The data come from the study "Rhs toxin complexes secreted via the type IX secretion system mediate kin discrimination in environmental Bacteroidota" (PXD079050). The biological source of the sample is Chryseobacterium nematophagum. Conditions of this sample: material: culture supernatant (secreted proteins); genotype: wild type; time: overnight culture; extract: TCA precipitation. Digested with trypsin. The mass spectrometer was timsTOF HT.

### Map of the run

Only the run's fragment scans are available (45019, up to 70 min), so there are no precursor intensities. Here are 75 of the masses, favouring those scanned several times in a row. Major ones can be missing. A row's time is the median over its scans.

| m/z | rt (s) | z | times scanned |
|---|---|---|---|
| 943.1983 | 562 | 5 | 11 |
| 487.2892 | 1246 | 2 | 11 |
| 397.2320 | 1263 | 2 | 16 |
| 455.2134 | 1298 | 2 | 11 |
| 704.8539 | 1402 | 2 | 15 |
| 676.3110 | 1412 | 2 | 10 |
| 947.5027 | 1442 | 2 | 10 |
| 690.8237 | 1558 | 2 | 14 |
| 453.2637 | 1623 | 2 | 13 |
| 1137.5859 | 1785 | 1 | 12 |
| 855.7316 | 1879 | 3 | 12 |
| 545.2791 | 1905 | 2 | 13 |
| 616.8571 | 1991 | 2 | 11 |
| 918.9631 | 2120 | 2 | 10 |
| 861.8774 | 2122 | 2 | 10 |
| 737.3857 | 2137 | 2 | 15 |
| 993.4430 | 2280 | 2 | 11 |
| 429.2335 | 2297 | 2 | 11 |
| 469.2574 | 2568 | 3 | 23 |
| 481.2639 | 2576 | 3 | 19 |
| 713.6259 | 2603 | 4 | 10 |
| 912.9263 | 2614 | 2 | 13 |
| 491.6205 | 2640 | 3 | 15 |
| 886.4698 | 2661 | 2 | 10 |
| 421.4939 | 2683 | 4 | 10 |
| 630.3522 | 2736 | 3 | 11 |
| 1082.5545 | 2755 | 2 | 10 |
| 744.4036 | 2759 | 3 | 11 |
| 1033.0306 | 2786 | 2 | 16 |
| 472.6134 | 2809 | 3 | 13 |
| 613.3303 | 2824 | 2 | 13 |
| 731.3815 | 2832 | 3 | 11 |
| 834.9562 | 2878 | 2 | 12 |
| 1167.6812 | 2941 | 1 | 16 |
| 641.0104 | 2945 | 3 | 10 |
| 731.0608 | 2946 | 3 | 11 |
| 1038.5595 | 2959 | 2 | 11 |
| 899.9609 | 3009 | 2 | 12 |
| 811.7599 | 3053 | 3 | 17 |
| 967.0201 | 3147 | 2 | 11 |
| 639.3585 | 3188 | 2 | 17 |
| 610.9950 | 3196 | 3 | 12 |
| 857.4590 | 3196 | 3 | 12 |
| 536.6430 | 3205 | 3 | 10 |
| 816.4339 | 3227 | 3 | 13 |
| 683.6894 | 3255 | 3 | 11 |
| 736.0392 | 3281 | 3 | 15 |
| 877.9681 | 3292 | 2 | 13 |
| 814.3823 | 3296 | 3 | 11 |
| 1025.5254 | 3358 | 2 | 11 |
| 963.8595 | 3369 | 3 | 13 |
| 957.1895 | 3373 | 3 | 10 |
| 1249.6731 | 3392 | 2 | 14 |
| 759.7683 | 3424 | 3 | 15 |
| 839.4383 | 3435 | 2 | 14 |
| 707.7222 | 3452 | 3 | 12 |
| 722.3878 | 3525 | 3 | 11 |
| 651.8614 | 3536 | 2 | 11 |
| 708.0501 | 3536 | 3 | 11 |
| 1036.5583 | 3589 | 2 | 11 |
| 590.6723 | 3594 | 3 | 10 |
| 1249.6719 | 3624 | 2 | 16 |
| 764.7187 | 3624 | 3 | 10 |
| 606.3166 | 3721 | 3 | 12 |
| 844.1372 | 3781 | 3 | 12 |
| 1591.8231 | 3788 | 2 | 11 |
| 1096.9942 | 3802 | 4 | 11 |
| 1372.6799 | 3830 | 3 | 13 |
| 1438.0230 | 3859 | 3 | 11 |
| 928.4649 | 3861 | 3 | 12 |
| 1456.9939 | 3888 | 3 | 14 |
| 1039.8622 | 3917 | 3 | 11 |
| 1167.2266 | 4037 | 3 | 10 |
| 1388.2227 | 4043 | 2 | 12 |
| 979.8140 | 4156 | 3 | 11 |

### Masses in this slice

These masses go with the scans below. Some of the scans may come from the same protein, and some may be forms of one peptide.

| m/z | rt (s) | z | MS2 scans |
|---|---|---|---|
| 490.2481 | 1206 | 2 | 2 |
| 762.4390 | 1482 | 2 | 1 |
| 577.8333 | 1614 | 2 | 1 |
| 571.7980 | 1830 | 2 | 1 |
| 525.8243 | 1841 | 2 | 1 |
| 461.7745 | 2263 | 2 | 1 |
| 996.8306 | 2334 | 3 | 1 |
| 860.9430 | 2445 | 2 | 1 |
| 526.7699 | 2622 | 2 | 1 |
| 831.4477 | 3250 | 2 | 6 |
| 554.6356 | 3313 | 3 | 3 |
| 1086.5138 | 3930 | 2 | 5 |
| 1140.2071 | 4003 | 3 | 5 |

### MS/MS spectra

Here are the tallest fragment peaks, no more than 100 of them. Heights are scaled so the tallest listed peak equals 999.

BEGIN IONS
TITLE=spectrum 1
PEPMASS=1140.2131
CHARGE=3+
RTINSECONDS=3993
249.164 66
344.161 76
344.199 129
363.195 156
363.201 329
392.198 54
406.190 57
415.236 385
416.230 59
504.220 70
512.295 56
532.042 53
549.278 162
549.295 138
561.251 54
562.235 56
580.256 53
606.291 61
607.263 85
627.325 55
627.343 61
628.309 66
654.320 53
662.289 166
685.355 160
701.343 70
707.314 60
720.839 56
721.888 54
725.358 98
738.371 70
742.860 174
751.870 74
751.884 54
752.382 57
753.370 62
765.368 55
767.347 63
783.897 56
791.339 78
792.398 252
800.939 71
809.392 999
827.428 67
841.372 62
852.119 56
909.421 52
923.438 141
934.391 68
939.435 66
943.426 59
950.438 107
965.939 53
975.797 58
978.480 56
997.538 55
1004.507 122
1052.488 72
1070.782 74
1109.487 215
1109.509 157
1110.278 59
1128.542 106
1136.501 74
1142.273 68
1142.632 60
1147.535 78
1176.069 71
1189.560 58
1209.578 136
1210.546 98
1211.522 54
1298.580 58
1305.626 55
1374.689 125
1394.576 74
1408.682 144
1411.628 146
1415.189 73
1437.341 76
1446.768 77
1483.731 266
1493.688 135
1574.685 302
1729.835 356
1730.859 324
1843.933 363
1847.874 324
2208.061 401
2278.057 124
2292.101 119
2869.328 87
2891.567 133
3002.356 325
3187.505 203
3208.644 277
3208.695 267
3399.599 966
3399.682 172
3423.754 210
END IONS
Peptide: no reliable match
Seems to contain ions of: VMLAPNGGNTIADFTVELYNSTGENPYWTSR/3 at m/z 1139.88, with 344.199 [b3]; 363.201 [y3]; 415.236 [b4]; 549.278 [y4]; 809.392 [y6]; 923.438 [y7]; 1210.546 [y10]; 1411.628 [y12]; 1574.685 [y13]; 1843.933 [b18]; 2208.061 [b21]; 2869.328 [b27]; 3187.505 [y29]

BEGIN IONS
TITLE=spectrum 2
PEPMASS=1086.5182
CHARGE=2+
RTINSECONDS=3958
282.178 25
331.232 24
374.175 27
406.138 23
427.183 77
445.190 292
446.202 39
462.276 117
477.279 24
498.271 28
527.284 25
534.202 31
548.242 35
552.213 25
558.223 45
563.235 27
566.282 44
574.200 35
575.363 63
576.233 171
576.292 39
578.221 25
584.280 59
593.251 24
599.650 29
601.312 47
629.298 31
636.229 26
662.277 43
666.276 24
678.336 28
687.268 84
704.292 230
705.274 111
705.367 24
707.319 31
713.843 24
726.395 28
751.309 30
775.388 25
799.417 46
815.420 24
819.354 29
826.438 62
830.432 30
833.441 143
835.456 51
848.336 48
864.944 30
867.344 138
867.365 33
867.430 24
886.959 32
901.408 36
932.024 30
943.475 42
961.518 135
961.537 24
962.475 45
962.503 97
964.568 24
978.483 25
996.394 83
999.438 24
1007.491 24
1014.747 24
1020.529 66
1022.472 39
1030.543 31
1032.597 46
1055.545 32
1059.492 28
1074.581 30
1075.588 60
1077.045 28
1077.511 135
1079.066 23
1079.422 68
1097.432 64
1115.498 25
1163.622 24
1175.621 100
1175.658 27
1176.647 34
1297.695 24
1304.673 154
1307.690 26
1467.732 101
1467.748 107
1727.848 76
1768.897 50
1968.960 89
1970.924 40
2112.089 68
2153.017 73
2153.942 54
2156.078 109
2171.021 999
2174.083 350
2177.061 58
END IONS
Peptide: SDLEMQYETLQEELMALK as its M+1 isotope
Est. probability: 90%
Other contenders: n/a
Explained peaks: 331.232 [y3]; 374.175 [int. LEM]; 427.183 [b4-H2O]; 445.190 [b4]; 462.276 [y4]; 552.213 [int. EMQY]; 558.223 [b5-H2O]; 575.363 [y5]; 576.233 [b5]; 687.268 [b6-NH3]; 704.292 [b6]; 815.420 [y7-H2O]; 833.441 [y7]; 867.365 [b7]; 943.475 [y8-H2O]; 961.518 [y8]; 996.394 [b8]; 1074.581 [y9]; 1075.588 [y9 isotope]; 1077.511 [parent-NH3(2+)]; 1079.422 [b9-H2O]; 1097.432 [b9]; 1175.621 [y10]; 1304.673 [y11]; 1467.748 [y12]; 1968.960 [y16]; 2171.021 [parent]

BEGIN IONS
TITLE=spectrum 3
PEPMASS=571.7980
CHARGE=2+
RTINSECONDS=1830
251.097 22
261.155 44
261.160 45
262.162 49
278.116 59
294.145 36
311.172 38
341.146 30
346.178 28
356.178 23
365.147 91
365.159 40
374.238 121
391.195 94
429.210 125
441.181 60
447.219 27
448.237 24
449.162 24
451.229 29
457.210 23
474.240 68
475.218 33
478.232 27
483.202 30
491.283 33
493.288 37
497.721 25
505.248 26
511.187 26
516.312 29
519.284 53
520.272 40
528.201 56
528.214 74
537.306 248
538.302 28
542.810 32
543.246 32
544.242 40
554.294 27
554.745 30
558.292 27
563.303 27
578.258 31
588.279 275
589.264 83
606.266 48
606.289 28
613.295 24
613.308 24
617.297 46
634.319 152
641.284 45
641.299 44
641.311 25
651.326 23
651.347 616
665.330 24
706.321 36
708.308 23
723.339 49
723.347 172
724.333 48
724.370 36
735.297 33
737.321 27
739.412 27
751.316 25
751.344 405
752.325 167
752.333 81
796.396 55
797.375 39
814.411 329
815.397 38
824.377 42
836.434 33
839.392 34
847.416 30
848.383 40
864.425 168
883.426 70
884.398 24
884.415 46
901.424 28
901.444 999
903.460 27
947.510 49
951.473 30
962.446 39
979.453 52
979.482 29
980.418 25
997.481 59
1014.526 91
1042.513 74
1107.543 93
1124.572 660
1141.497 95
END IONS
Peptide: QLSYNYLNK
Est. probability: 99%
Other contenders: n/a
Explained peaks: 261.155 [y2]; 278.116 [int. YN]; 311.172 [b3-H2O]; 365.147 [int. SYN]; 374.238 [y3]; 391.195 [int. NYL]; 441.181 [int. YNY]; 451.229 [y7(2+)]; 474.240 [b4-H2O]; 475.218 [b4-NH3]; 478.232 [int. LSYN]; 520.272 [y4-NH3]; 537.306 [y4]; 588.279 [b5-H2O]; 589.264 [b5-NH3]; 606.289 [b5]; 634.319 [y5-NH3]; 651.347 [y5]; 751.344 [b6-H2O]; 752.325 [b6-NH3]; 797.375 [y6-NH3]; 814.411 [y6]; 864.425 [b7-H2O]; 883.426 [y7-H2O]; 884.415 [y7-NH3]; 901.444 [y7]; 979.453 [b8-NH3]; 1014.526 [y8]

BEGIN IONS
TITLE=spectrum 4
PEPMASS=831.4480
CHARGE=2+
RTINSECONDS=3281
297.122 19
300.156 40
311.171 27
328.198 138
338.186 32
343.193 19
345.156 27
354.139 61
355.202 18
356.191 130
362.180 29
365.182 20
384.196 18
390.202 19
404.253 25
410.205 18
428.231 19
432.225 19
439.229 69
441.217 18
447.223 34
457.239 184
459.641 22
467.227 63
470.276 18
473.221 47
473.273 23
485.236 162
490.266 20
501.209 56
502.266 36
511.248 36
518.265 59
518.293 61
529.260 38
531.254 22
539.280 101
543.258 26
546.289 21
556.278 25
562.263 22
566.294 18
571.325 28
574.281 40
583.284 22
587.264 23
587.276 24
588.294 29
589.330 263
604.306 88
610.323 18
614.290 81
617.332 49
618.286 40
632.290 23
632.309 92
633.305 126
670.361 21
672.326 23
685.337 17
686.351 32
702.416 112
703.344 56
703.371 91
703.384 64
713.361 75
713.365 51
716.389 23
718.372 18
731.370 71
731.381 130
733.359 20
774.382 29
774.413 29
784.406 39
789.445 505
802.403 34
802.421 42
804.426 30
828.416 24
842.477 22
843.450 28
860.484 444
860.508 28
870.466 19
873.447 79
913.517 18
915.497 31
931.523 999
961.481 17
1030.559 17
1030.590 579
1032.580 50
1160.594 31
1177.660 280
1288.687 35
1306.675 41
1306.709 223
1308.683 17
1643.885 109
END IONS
Peptide: NLGAEM[Oxidation]IKLEQSGKK
Est. probability: 90%
Other contenders: n/a
Explained peaks: 328.198 [a4]; 338.186 [b4-H2O]; 356.191 [b4]; 428.231 [b8-H2O(2+)]; 457.239 [a5]; 467.227 [b5-H2O]; 485.236 [b5]; 518.265 [int. EM[Oxidation]IK]; 589.330 [y10(2+)]; 685.337 [b13-H2O(2+)]; 774.413 [y14(2+)]; 789.445 [y7]; 873.447 [b8]; 1177.660 [y10]; 1288.687 [y11-H2O]; 1306.709 [y11]
Probable co-eluting peptide: GGAGLQFVAASIANSGLK/2 at m/z 830.95, with 518.293 [y5]; 702.416 [y7]; 860.484 [y9]; 931.523 [y10]; 1030.590 [y11]

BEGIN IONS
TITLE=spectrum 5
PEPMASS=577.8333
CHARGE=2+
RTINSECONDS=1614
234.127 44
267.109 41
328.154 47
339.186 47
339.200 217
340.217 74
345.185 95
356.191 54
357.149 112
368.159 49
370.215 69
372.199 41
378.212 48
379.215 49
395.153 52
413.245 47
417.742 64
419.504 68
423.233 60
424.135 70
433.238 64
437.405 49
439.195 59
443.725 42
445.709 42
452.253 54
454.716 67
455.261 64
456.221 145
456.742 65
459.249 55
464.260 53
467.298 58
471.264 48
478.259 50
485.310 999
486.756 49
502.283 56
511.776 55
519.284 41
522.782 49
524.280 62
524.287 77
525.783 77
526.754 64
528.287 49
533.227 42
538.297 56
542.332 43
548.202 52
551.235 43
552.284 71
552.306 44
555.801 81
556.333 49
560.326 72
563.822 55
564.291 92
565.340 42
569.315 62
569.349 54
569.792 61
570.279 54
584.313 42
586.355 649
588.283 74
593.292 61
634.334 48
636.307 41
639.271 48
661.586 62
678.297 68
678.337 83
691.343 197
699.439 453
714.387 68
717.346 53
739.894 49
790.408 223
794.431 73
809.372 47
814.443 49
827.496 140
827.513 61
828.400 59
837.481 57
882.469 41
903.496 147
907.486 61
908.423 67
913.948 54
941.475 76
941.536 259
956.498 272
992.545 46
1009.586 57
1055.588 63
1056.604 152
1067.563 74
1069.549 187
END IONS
Peptide: VNNQLTPGIAK
Est. probability: 99%
Other contenders: n/a
Explained peaks: 339.200 [int. PGIA]; 356.191 [int. NQL]; 357.149 [int. NNQ]; 439.195 [b4-NH3]; 456.221 [b4]; 485.310 [y5]; 519.284 [y10-H2O(2+)]; 528.287 [y10(2+)]; 552.284 [b5-NH3]; 569.315 [b5]; 586.355 [y6]; 699.439 [y7]; 827.496 [y8]; 941.536 [y9]; 1055.588 [y10]

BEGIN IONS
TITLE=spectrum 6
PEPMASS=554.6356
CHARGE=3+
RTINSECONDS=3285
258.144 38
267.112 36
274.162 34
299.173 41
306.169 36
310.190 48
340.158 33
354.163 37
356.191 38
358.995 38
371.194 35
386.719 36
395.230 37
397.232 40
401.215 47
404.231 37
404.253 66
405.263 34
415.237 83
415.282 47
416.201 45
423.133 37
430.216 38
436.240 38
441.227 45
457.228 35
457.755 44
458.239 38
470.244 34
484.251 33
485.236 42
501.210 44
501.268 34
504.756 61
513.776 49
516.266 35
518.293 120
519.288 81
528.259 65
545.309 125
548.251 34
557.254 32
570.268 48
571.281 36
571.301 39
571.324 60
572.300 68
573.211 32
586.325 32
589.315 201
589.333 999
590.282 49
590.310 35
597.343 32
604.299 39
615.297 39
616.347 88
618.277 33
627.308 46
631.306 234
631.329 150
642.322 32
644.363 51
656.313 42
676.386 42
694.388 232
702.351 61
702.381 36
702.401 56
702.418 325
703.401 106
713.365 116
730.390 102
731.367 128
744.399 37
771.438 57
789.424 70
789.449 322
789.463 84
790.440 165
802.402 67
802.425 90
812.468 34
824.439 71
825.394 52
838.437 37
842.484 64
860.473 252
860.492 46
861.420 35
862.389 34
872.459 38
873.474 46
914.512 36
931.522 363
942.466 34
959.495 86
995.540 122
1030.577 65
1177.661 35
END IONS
The same neutral mass as scan 4, in a different charge state and at about the same time. The peaks in common include that scan's b4, b5, y7, y10 and y10(2+).
Peptide: NLGAEM[Oxidation]IKLEQSGKK
Est. probability: 65%
Other contenders: n/a
Explained peaks: 274.162 [y5(2+)]; 356.191 [b4]; 371.194 [int. LEQ]; 386.719 [y7-NH3(2+)]; 395.230 [y7(2+)]; 401.215 [int. QSGK]; 485.236 [b5]; 589.333 [y10(2+)]; 771.438 [y7-H2O]; 789.449 [y7]; 1177.661 [y10]
Probable co-eluting peptide: GGAGLQFVAASIANSGLK/3 at m/z 554.30, with 404.253 [y4]; 484.251 [b6]; 518.293 [y5]; 702.418 [y7]; 730.390 [b8]; 872.459 [b10]; 931.522 [y10]; 959.495 [b11]

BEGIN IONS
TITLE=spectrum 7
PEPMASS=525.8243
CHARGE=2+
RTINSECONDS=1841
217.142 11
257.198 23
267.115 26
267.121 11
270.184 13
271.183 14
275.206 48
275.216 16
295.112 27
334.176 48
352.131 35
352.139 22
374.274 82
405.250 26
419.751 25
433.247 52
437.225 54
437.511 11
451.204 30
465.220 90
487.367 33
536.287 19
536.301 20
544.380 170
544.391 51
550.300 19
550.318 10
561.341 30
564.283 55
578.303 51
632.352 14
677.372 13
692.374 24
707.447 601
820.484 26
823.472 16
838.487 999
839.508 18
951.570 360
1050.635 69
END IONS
Peptide: VLMYGIVKK
Est. probability: 99%
Other contenders: n/a
Explained peaks: 257.198 [y2-H2O]; 267.115 [int. MY-CO]; 270.184 [int. GIV]; 275.206 [y2]; 295.112 [int. MY]; 334.176 [int. YGI]; 352.131 [int. MYG]; 374.274 [y3]; 419.751 [y7(2+)]; 433.247 [int. YGIV]; 465.220 [int. LMYG]; 487.367 [y4]; 536.287 [a5]; 544.380 [y5]; 564.283 [b5]; 677.372 [b6]; 707.447 [y6]; 838.487 [y7]; 951.570 [y8]; 1050.635 [parent]

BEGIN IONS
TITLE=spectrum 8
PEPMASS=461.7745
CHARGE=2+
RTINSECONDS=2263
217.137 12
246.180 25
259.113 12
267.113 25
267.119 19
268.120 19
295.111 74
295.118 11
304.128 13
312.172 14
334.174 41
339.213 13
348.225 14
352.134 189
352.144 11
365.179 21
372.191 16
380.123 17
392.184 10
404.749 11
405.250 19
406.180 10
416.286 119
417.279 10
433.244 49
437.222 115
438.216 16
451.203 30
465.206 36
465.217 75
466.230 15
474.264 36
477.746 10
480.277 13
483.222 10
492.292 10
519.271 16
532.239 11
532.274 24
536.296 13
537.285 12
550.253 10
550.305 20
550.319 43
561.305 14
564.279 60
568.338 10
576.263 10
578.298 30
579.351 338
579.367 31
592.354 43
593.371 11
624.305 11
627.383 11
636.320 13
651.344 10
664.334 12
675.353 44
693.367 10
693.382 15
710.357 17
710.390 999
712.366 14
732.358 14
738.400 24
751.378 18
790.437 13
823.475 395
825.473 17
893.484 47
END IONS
Compared with scan 7, the neutral mass is about 128.10 Da lighter. Shared peaks include scan 7's b5. Shifted by that mass: scan 7's y3 to 246.180 (y2 here), y5 to 416.286 (y4 here), y6 to 579.351 (y5 here), y7 to 710.390 (y6 here), y8 to 823.475 (y7 here).
Peptide: VLMYGIVK
Est. probability: 99%
Other contenders: n/a
Explained peaks: 246.180 [y2]; 295.111 [int. MY]; 334.174 [int. YGI]; 352.134 [int. MYG]; 416.286 [y4]; 433.244 [int. YGIV]; 465.217 [int. LMYG]; 564.279 [b5]; 579.351 [y5]; 693.367 [y6-NH3]; 710.390 [y6]; 823.475 [y7]

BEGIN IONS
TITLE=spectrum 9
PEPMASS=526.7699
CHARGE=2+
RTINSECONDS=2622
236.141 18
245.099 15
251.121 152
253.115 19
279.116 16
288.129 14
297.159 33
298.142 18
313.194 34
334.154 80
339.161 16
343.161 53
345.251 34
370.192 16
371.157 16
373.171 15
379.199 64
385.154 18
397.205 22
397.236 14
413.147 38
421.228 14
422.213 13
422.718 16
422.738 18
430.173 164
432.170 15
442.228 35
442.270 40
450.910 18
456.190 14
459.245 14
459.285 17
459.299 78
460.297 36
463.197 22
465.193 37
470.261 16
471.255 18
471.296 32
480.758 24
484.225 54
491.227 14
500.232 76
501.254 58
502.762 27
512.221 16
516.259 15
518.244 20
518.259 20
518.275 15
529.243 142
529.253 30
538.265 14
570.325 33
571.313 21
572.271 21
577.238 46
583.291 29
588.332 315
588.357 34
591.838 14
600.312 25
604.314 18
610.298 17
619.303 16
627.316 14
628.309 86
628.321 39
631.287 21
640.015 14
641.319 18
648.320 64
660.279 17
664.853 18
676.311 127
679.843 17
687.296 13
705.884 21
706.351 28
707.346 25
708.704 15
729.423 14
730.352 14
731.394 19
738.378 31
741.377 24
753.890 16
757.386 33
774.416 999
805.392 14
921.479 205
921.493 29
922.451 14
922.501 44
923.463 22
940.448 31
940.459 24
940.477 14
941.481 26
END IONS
Peptide: MFWENVVK
Est. probability: 99%
Other contenders: n/a
Explained peaks: 251.121 [a2]; 279.116 [b2]; 334.154 [int. FW]; 343.161 [int. ENV]; 345.251 [y3]; 379.199 [y6-NH3(2+)]; 430.173 [int. WEN]; 442.228 [int. ENVV]; 442.270 [y4-NH3]; 459.299 [y4]; 463.197 [int. FWE]; 465.193 [b3]; 518.259 [parent-NH3(2+)]; 529.243 [int. WENV]; 570.325 [y5-H2O]; 571.313 [y5-NH3]; 577.238 [int. FWEN]; 588.332 [y5]; 757.386 [y6-NH3]; 774.416 [y6]; 921.479 [y7]

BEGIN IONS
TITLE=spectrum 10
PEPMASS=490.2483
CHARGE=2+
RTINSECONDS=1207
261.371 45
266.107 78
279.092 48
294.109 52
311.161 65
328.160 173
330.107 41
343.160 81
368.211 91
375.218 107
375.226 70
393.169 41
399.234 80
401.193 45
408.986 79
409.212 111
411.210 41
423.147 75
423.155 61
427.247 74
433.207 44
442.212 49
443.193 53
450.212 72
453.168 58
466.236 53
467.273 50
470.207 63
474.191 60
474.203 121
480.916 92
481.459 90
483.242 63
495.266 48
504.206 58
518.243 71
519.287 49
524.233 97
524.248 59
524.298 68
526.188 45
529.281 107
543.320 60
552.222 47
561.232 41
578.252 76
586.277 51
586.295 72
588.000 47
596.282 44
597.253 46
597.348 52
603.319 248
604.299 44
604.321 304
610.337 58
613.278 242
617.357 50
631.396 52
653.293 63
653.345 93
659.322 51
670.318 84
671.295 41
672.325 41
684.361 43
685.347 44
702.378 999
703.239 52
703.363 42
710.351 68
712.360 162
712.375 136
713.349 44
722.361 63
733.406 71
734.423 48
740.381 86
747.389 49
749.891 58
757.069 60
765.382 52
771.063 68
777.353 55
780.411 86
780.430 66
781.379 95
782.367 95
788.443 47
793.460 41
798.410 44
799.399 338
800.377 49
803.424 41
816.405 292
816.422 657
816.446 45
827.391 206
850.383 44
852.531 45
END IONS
Peptide: YNVNNVEK
Est. probability: 98%
Other contenders: n/a
Explained peaks: 328.160 [int. NVN]; 343.160 [int. NVE]; 375.226 [y3]; 474.203 [b4-NH3]; 586.277 [y5-NH3]; 603.319 [y5]; 684.361 [y6-H2O]; 685.347 [y6-NH3]; 702.378 [y6]; 798.410 [y7-H2O]; 799.399 [y7-NH3]; 816.422 [y7]

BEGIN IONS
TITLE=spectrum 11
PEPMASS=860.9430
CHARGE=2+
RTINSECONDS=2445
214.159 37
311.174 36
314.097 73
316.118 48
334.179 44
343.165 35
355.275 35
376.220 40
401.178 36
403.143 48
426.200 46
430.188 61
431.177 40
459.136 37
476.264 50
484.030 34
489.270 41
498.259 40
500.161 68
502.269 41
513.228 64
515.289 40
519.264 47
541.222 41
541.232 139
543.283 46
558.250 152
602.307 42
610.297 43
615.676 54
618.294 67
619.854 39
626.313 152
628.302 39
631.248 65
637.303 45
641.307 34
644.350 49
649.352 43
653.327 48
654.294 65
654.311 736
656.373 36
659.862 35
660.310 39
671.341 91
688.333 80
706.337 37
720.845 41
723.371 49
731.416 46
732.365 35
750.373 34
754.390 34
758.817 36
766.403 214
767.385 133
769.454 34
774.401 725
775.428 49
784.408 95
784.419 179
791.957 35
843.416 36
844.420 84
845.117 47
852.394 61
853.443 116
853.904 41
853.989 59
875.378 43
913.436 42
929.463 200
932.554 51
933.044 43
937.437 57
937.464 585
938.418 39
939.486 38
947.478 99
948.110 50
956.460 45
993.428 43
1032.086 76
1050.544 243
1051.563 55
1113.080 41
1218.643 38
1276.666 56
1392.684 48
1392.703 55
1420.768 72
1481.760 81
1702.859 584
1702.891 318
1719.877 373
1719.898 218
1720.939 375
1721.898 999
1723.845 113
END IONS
Peptide: QISDNLLYPTSDNIK
Est. probability: 90%
Other contenders: n/a
Explained peaks: 214.159 [a2]; 311.174 [b3-H2O]; 426.200 [b4-H2O]; 489.270 [y4]; 541.222 [b5-NH3]; 558.250 [b5]; 653.327 [b6-H2O]; 654.311 [b6-NH3]; 660.310 [y6-NH3]; 671.341 [b6]; 688.333 [y12-NH3(2+)]; 766.403 [b7-H2O]; 767.385 [b7-NH3]; 774.401 [y7]; 784.419 [b7]; 929.463 [b8-H2O]; 937.464 [y8]; 947.478 [b8]; 1050.544 [y9]; 1392.703 [y12]

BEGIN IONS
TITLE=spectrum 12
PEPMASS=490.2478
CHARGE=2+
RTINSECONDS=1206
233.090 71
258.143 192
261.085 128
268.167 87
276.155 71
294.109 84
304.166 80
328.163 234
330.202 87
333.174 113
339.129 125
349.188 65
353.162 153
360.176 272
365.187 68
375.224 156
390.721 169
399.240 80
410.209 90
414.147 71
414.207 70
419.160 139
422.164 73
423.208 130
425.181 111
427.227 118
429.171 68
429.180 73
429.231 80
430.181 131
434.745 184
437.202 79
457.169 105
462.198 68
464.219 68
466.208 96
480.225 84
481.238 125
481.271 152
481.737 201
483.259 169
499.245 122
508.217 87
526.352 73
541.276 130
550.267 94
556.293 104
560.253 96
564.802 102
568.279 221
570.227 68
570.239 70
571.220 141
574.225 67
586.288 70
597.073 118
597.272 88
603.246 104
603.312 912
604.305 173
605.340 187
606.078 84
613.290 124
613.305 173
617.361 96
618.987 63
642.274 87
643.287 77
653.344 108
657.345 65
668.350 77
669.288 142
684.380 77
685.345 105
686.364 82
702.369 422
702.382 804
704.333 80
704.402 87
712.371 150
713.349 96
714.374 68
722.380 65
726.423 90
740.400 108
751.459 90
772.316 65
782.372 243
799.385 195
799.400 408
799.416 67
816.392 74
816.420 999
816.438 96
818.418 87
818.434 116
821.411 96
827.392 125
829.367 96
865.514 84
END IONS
The same precursor as scan 10 and at about the same time. Recurring here: that scan's y3, y5, y6 and y7.
Peptide: YNVNNVEK
Est. probability: 99%
Other contenders: n/a
Explained peaks: 258.143 [y2-H2O]; 261.085 [b2-NH3]; 276.155 [y2]; 328.163 [int. NVN]; 349.188 [a3]; 375.224 [y3]; 427.227 [int. VNNV]; 481.238 [parent-H2O(2+)]; 481.737 [parent-NH3(2+)]; 586.288 [y5-NH3]; 603.312 [y5]; 685.345 [y6-NH3]; 702.382 [y6]; 704.333 [b6]; 799.400 [y7-NH3]; 816.420 [y7]

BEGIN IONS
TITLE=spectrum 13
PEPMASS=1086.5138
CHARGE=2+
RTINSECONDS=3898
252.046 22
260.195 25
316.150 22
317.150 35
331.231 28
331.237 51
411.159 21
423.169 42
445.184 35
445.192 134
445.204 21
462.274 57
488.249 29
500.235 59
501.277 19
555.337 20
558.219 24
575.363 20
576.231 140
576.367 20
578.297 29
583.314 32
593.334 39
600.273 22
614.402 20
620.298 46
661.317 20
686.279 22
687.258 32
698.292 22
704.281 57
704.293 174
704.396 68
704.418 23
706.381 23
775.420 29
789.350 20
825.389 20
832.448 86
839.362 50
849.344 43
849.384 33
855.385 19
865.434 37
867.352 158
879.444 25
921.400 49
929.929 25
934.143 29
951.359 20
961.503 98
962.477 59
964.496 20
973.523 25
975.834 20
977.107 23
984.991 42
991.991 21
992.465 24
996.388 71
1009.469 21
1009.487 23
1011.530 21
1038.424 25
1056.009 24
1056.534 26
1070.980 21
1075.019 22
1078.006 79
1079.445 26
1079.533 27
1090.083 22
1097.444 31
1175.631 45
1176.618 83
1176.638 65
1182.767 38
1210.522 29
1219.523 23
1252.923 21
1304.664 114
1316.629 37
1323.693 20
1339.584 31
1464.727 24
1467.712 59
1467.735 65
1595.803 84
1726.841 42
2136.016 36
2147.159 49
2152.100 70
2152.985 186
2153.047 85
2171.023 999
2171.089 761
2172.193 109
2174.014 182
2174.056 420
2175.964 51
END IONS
Peptide: SDLEMQYETLQEELMALK as its M+1 isotope
Est. probability: 90%
Other contenders: n/a
Explained peaks: 260.195 [y2]; 316.150 [b3]; 331.231 [y3]; 423.169 [int. MQY]; 445.192 [b4]; 462.274 [y4]; 500.235 [int. LQEE]; 558.219 [b5-H2O]; 575.363 [y5]; 576.231 [b5]; 576.367 [y5 isotope]; 686.279 [b6-H2O]; 687.258 [b6-NH3]; 704.293 [b6]; 704.396 [y6]; 839.362 [a7]; 849.344 [b7-H2O]; 867.352 [b7]; 961.503 [y8]; 984.991 [y16(2+)]; 996.388 [b8]; 1079.445 [b9-H2O]; 1097.444 [b9]; 1175.631 [y10]; 1176.638 [y10 isotope]; 1210.522 [b10]; 1304.664 [y11]; 1467.735 [y12]; 1595.803 [y13]; 1726.841 [y14]; 2171.023 [parent]

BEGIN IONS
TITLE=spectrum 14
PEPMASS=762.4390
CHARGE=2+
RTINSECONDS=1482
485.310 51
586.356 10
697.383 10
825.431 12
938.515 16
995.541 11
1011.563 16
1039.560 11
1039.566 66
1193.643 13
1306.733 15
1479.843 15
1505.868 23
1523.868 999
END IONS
Compared with scan 5, this peptide measures about 369.21 Da heavier. The peaks in common include that scan's y5 and y6. Moved by the same mass: that scan's b4 to 825.431 (b7 here), b5 to 938.515 (b8 here).
Peptide: VNRVNNQLTPGIAK
Est. probability: 90%
Other contenders: n/a
Explained peaks: 485.310 [y5]; 586.356 [y6]; 697.383 [b6]; 825.431 [b7]; 938.515 [b8]; 1039.566 [b9]; 1193.643 [b11]; 1306.733 [b12]; 1523.868 [parent]

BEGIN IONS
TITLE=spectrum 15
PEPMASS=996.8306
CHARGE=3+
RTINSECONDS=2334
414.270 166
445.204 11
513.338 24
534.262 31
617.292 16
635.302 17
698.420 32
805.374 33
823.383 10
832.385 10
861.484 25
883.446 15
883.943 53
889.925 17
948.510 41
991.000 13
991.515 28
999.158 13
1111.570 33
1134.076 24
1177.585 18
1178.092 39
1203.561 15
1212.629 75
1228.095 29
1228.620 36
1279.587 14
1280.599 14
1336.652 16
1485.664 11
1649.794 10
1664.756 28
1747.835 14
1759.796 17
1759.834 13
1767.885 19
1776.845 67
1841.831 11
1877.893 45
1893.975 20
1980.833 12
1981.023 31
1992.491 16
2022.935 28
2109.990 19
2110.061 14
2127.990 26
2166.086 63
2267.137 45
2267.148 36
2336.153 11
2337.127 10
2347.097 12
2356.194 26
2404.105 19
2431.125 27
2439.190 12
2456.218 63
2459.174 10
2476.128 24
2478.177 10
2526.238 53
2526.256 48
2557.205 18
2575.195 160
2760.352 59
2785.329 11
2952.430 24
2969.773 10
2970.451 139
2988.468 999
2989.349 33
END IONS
Peptide: VESFATSTGQSKPDNNITYSYNAVPLGK
Est. probability: 99%
Other contenders: n/a
Explained peaks: 414.270 [y4]; 445.204 [b4-H2O]; 513.338 [y5]; 534.262 [b5]; 617.292 [b6-H2O]; 635.302 [b6]; 698.420 [y7]; 805.374 [b8-H2O]; 823.383 [b8]; 832.385 [b16(2+)]; 861.484 [y8]; 883.446 [y16(2+)]; 948.510 [y9]; 991.000 [y18(2+)]; 1111.570 [y10]; 1134.076 [y21(2+)]; 1177.585 [y22(2+)]; 1178.092 [y22(2+) isotope]; 1212.629 [y11]; 1228.095 [y23(2+)]; 1279.587 [b24-NH3(2+)]; 1759.796 [b17-NH3]; 1776.845 [b17]; 1877.893 [b18]; 1893.975 [y17]; 1981.023 [y18]; 2022.935 [b19-H2O]; 2109.990 [b20-H2O]; 2127.990 [b20]; 2166.086 [y20]; 2267.137 [y21]; 2336.153 [y22-H2O]; 2337.127 [y22-NH3]; 2476.128 [b23]; 2526.256 [y24]; 2557.205 [b24-H2O]; 2575.195 [b24]; 2760.352 [y26]; 2785.329 [b26]; 2988.468 [parent]

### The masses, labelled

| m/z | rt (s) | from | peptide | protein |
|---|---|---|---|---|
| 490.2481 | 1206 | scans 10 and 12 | YNVNNVEK | Uncharacterized protein (A0A3M7LFU8) |
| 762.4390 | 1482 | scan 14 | VNRVNNQLTPGIAK | T9SS C-terminal target domain-containing protein (A0A3M7LG79) |
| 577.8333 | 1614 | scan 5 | VNNQLTPGIAK | T9SS C-terminal target domain-containing protein (A0A3M7LG79) |
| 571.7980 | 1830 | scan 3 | QLSYNYLNK | Uncharacterized protein (A0A3M7LFU8) |
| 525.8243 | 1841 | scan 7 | VLMYGIVKK | Uncharacterized protein (A0A3M7LFU8) |
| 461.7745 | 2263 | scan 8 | VLMYGIVK | Uncharacterized protein (A0A3M7LFU8) |
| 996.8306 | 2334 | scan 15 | VESFATSTGQSKPDNNITYSYNAVPLGK | Uncharacterized protein (A0A3M7LFU8) |
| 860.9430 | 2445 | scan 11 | QISDNLLYPTSDNIK | Uncharacterized protein (A0A3M7LFU8) |
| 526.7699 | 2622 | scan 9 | MFWENVVK | Uncharacterized protein (A0A3M7LFU8) |
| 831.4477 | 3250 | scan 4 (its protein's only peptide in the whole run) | NLGAEM[Oxidation]IKLEQSGKK | Phage tail tape measure protein domain-containing protein (A0A3M7L9S0) (rests on one peptide) |
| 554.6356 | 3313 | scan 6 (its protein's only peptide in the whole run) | NLGAEM[Oxidation]IKLEQSGKK (uncertain) | Phage tail tape measure protein domain-containing protein (A0A3M7L9S0), if the peptide is right (rests on one peptide) |
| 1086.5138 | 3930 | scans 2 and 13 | SDLEMQYETLQEELMALK as its M+1 isotope | KRT9 of Homo sapiens (or a close relative), a contaminant |
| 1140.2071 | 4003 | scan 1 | unknown | - |

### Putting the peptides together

- Scans 3, 7, 8, 9, 10, 11, 12 and 15: 7 peptides of Uncharacterized protein (D1632_04400, A0A3M7LFU8). These scans cover residues 185-199, 443-459, 461-488, 500-507 and 542-550 of its 563 residues.
- Scans 5 and 14: 2 peptides of T9SS C-terminal target domain-containing protein (D1632_04240, A0A3M7LG79). These scans cover residues 180-193 of its 319 residues.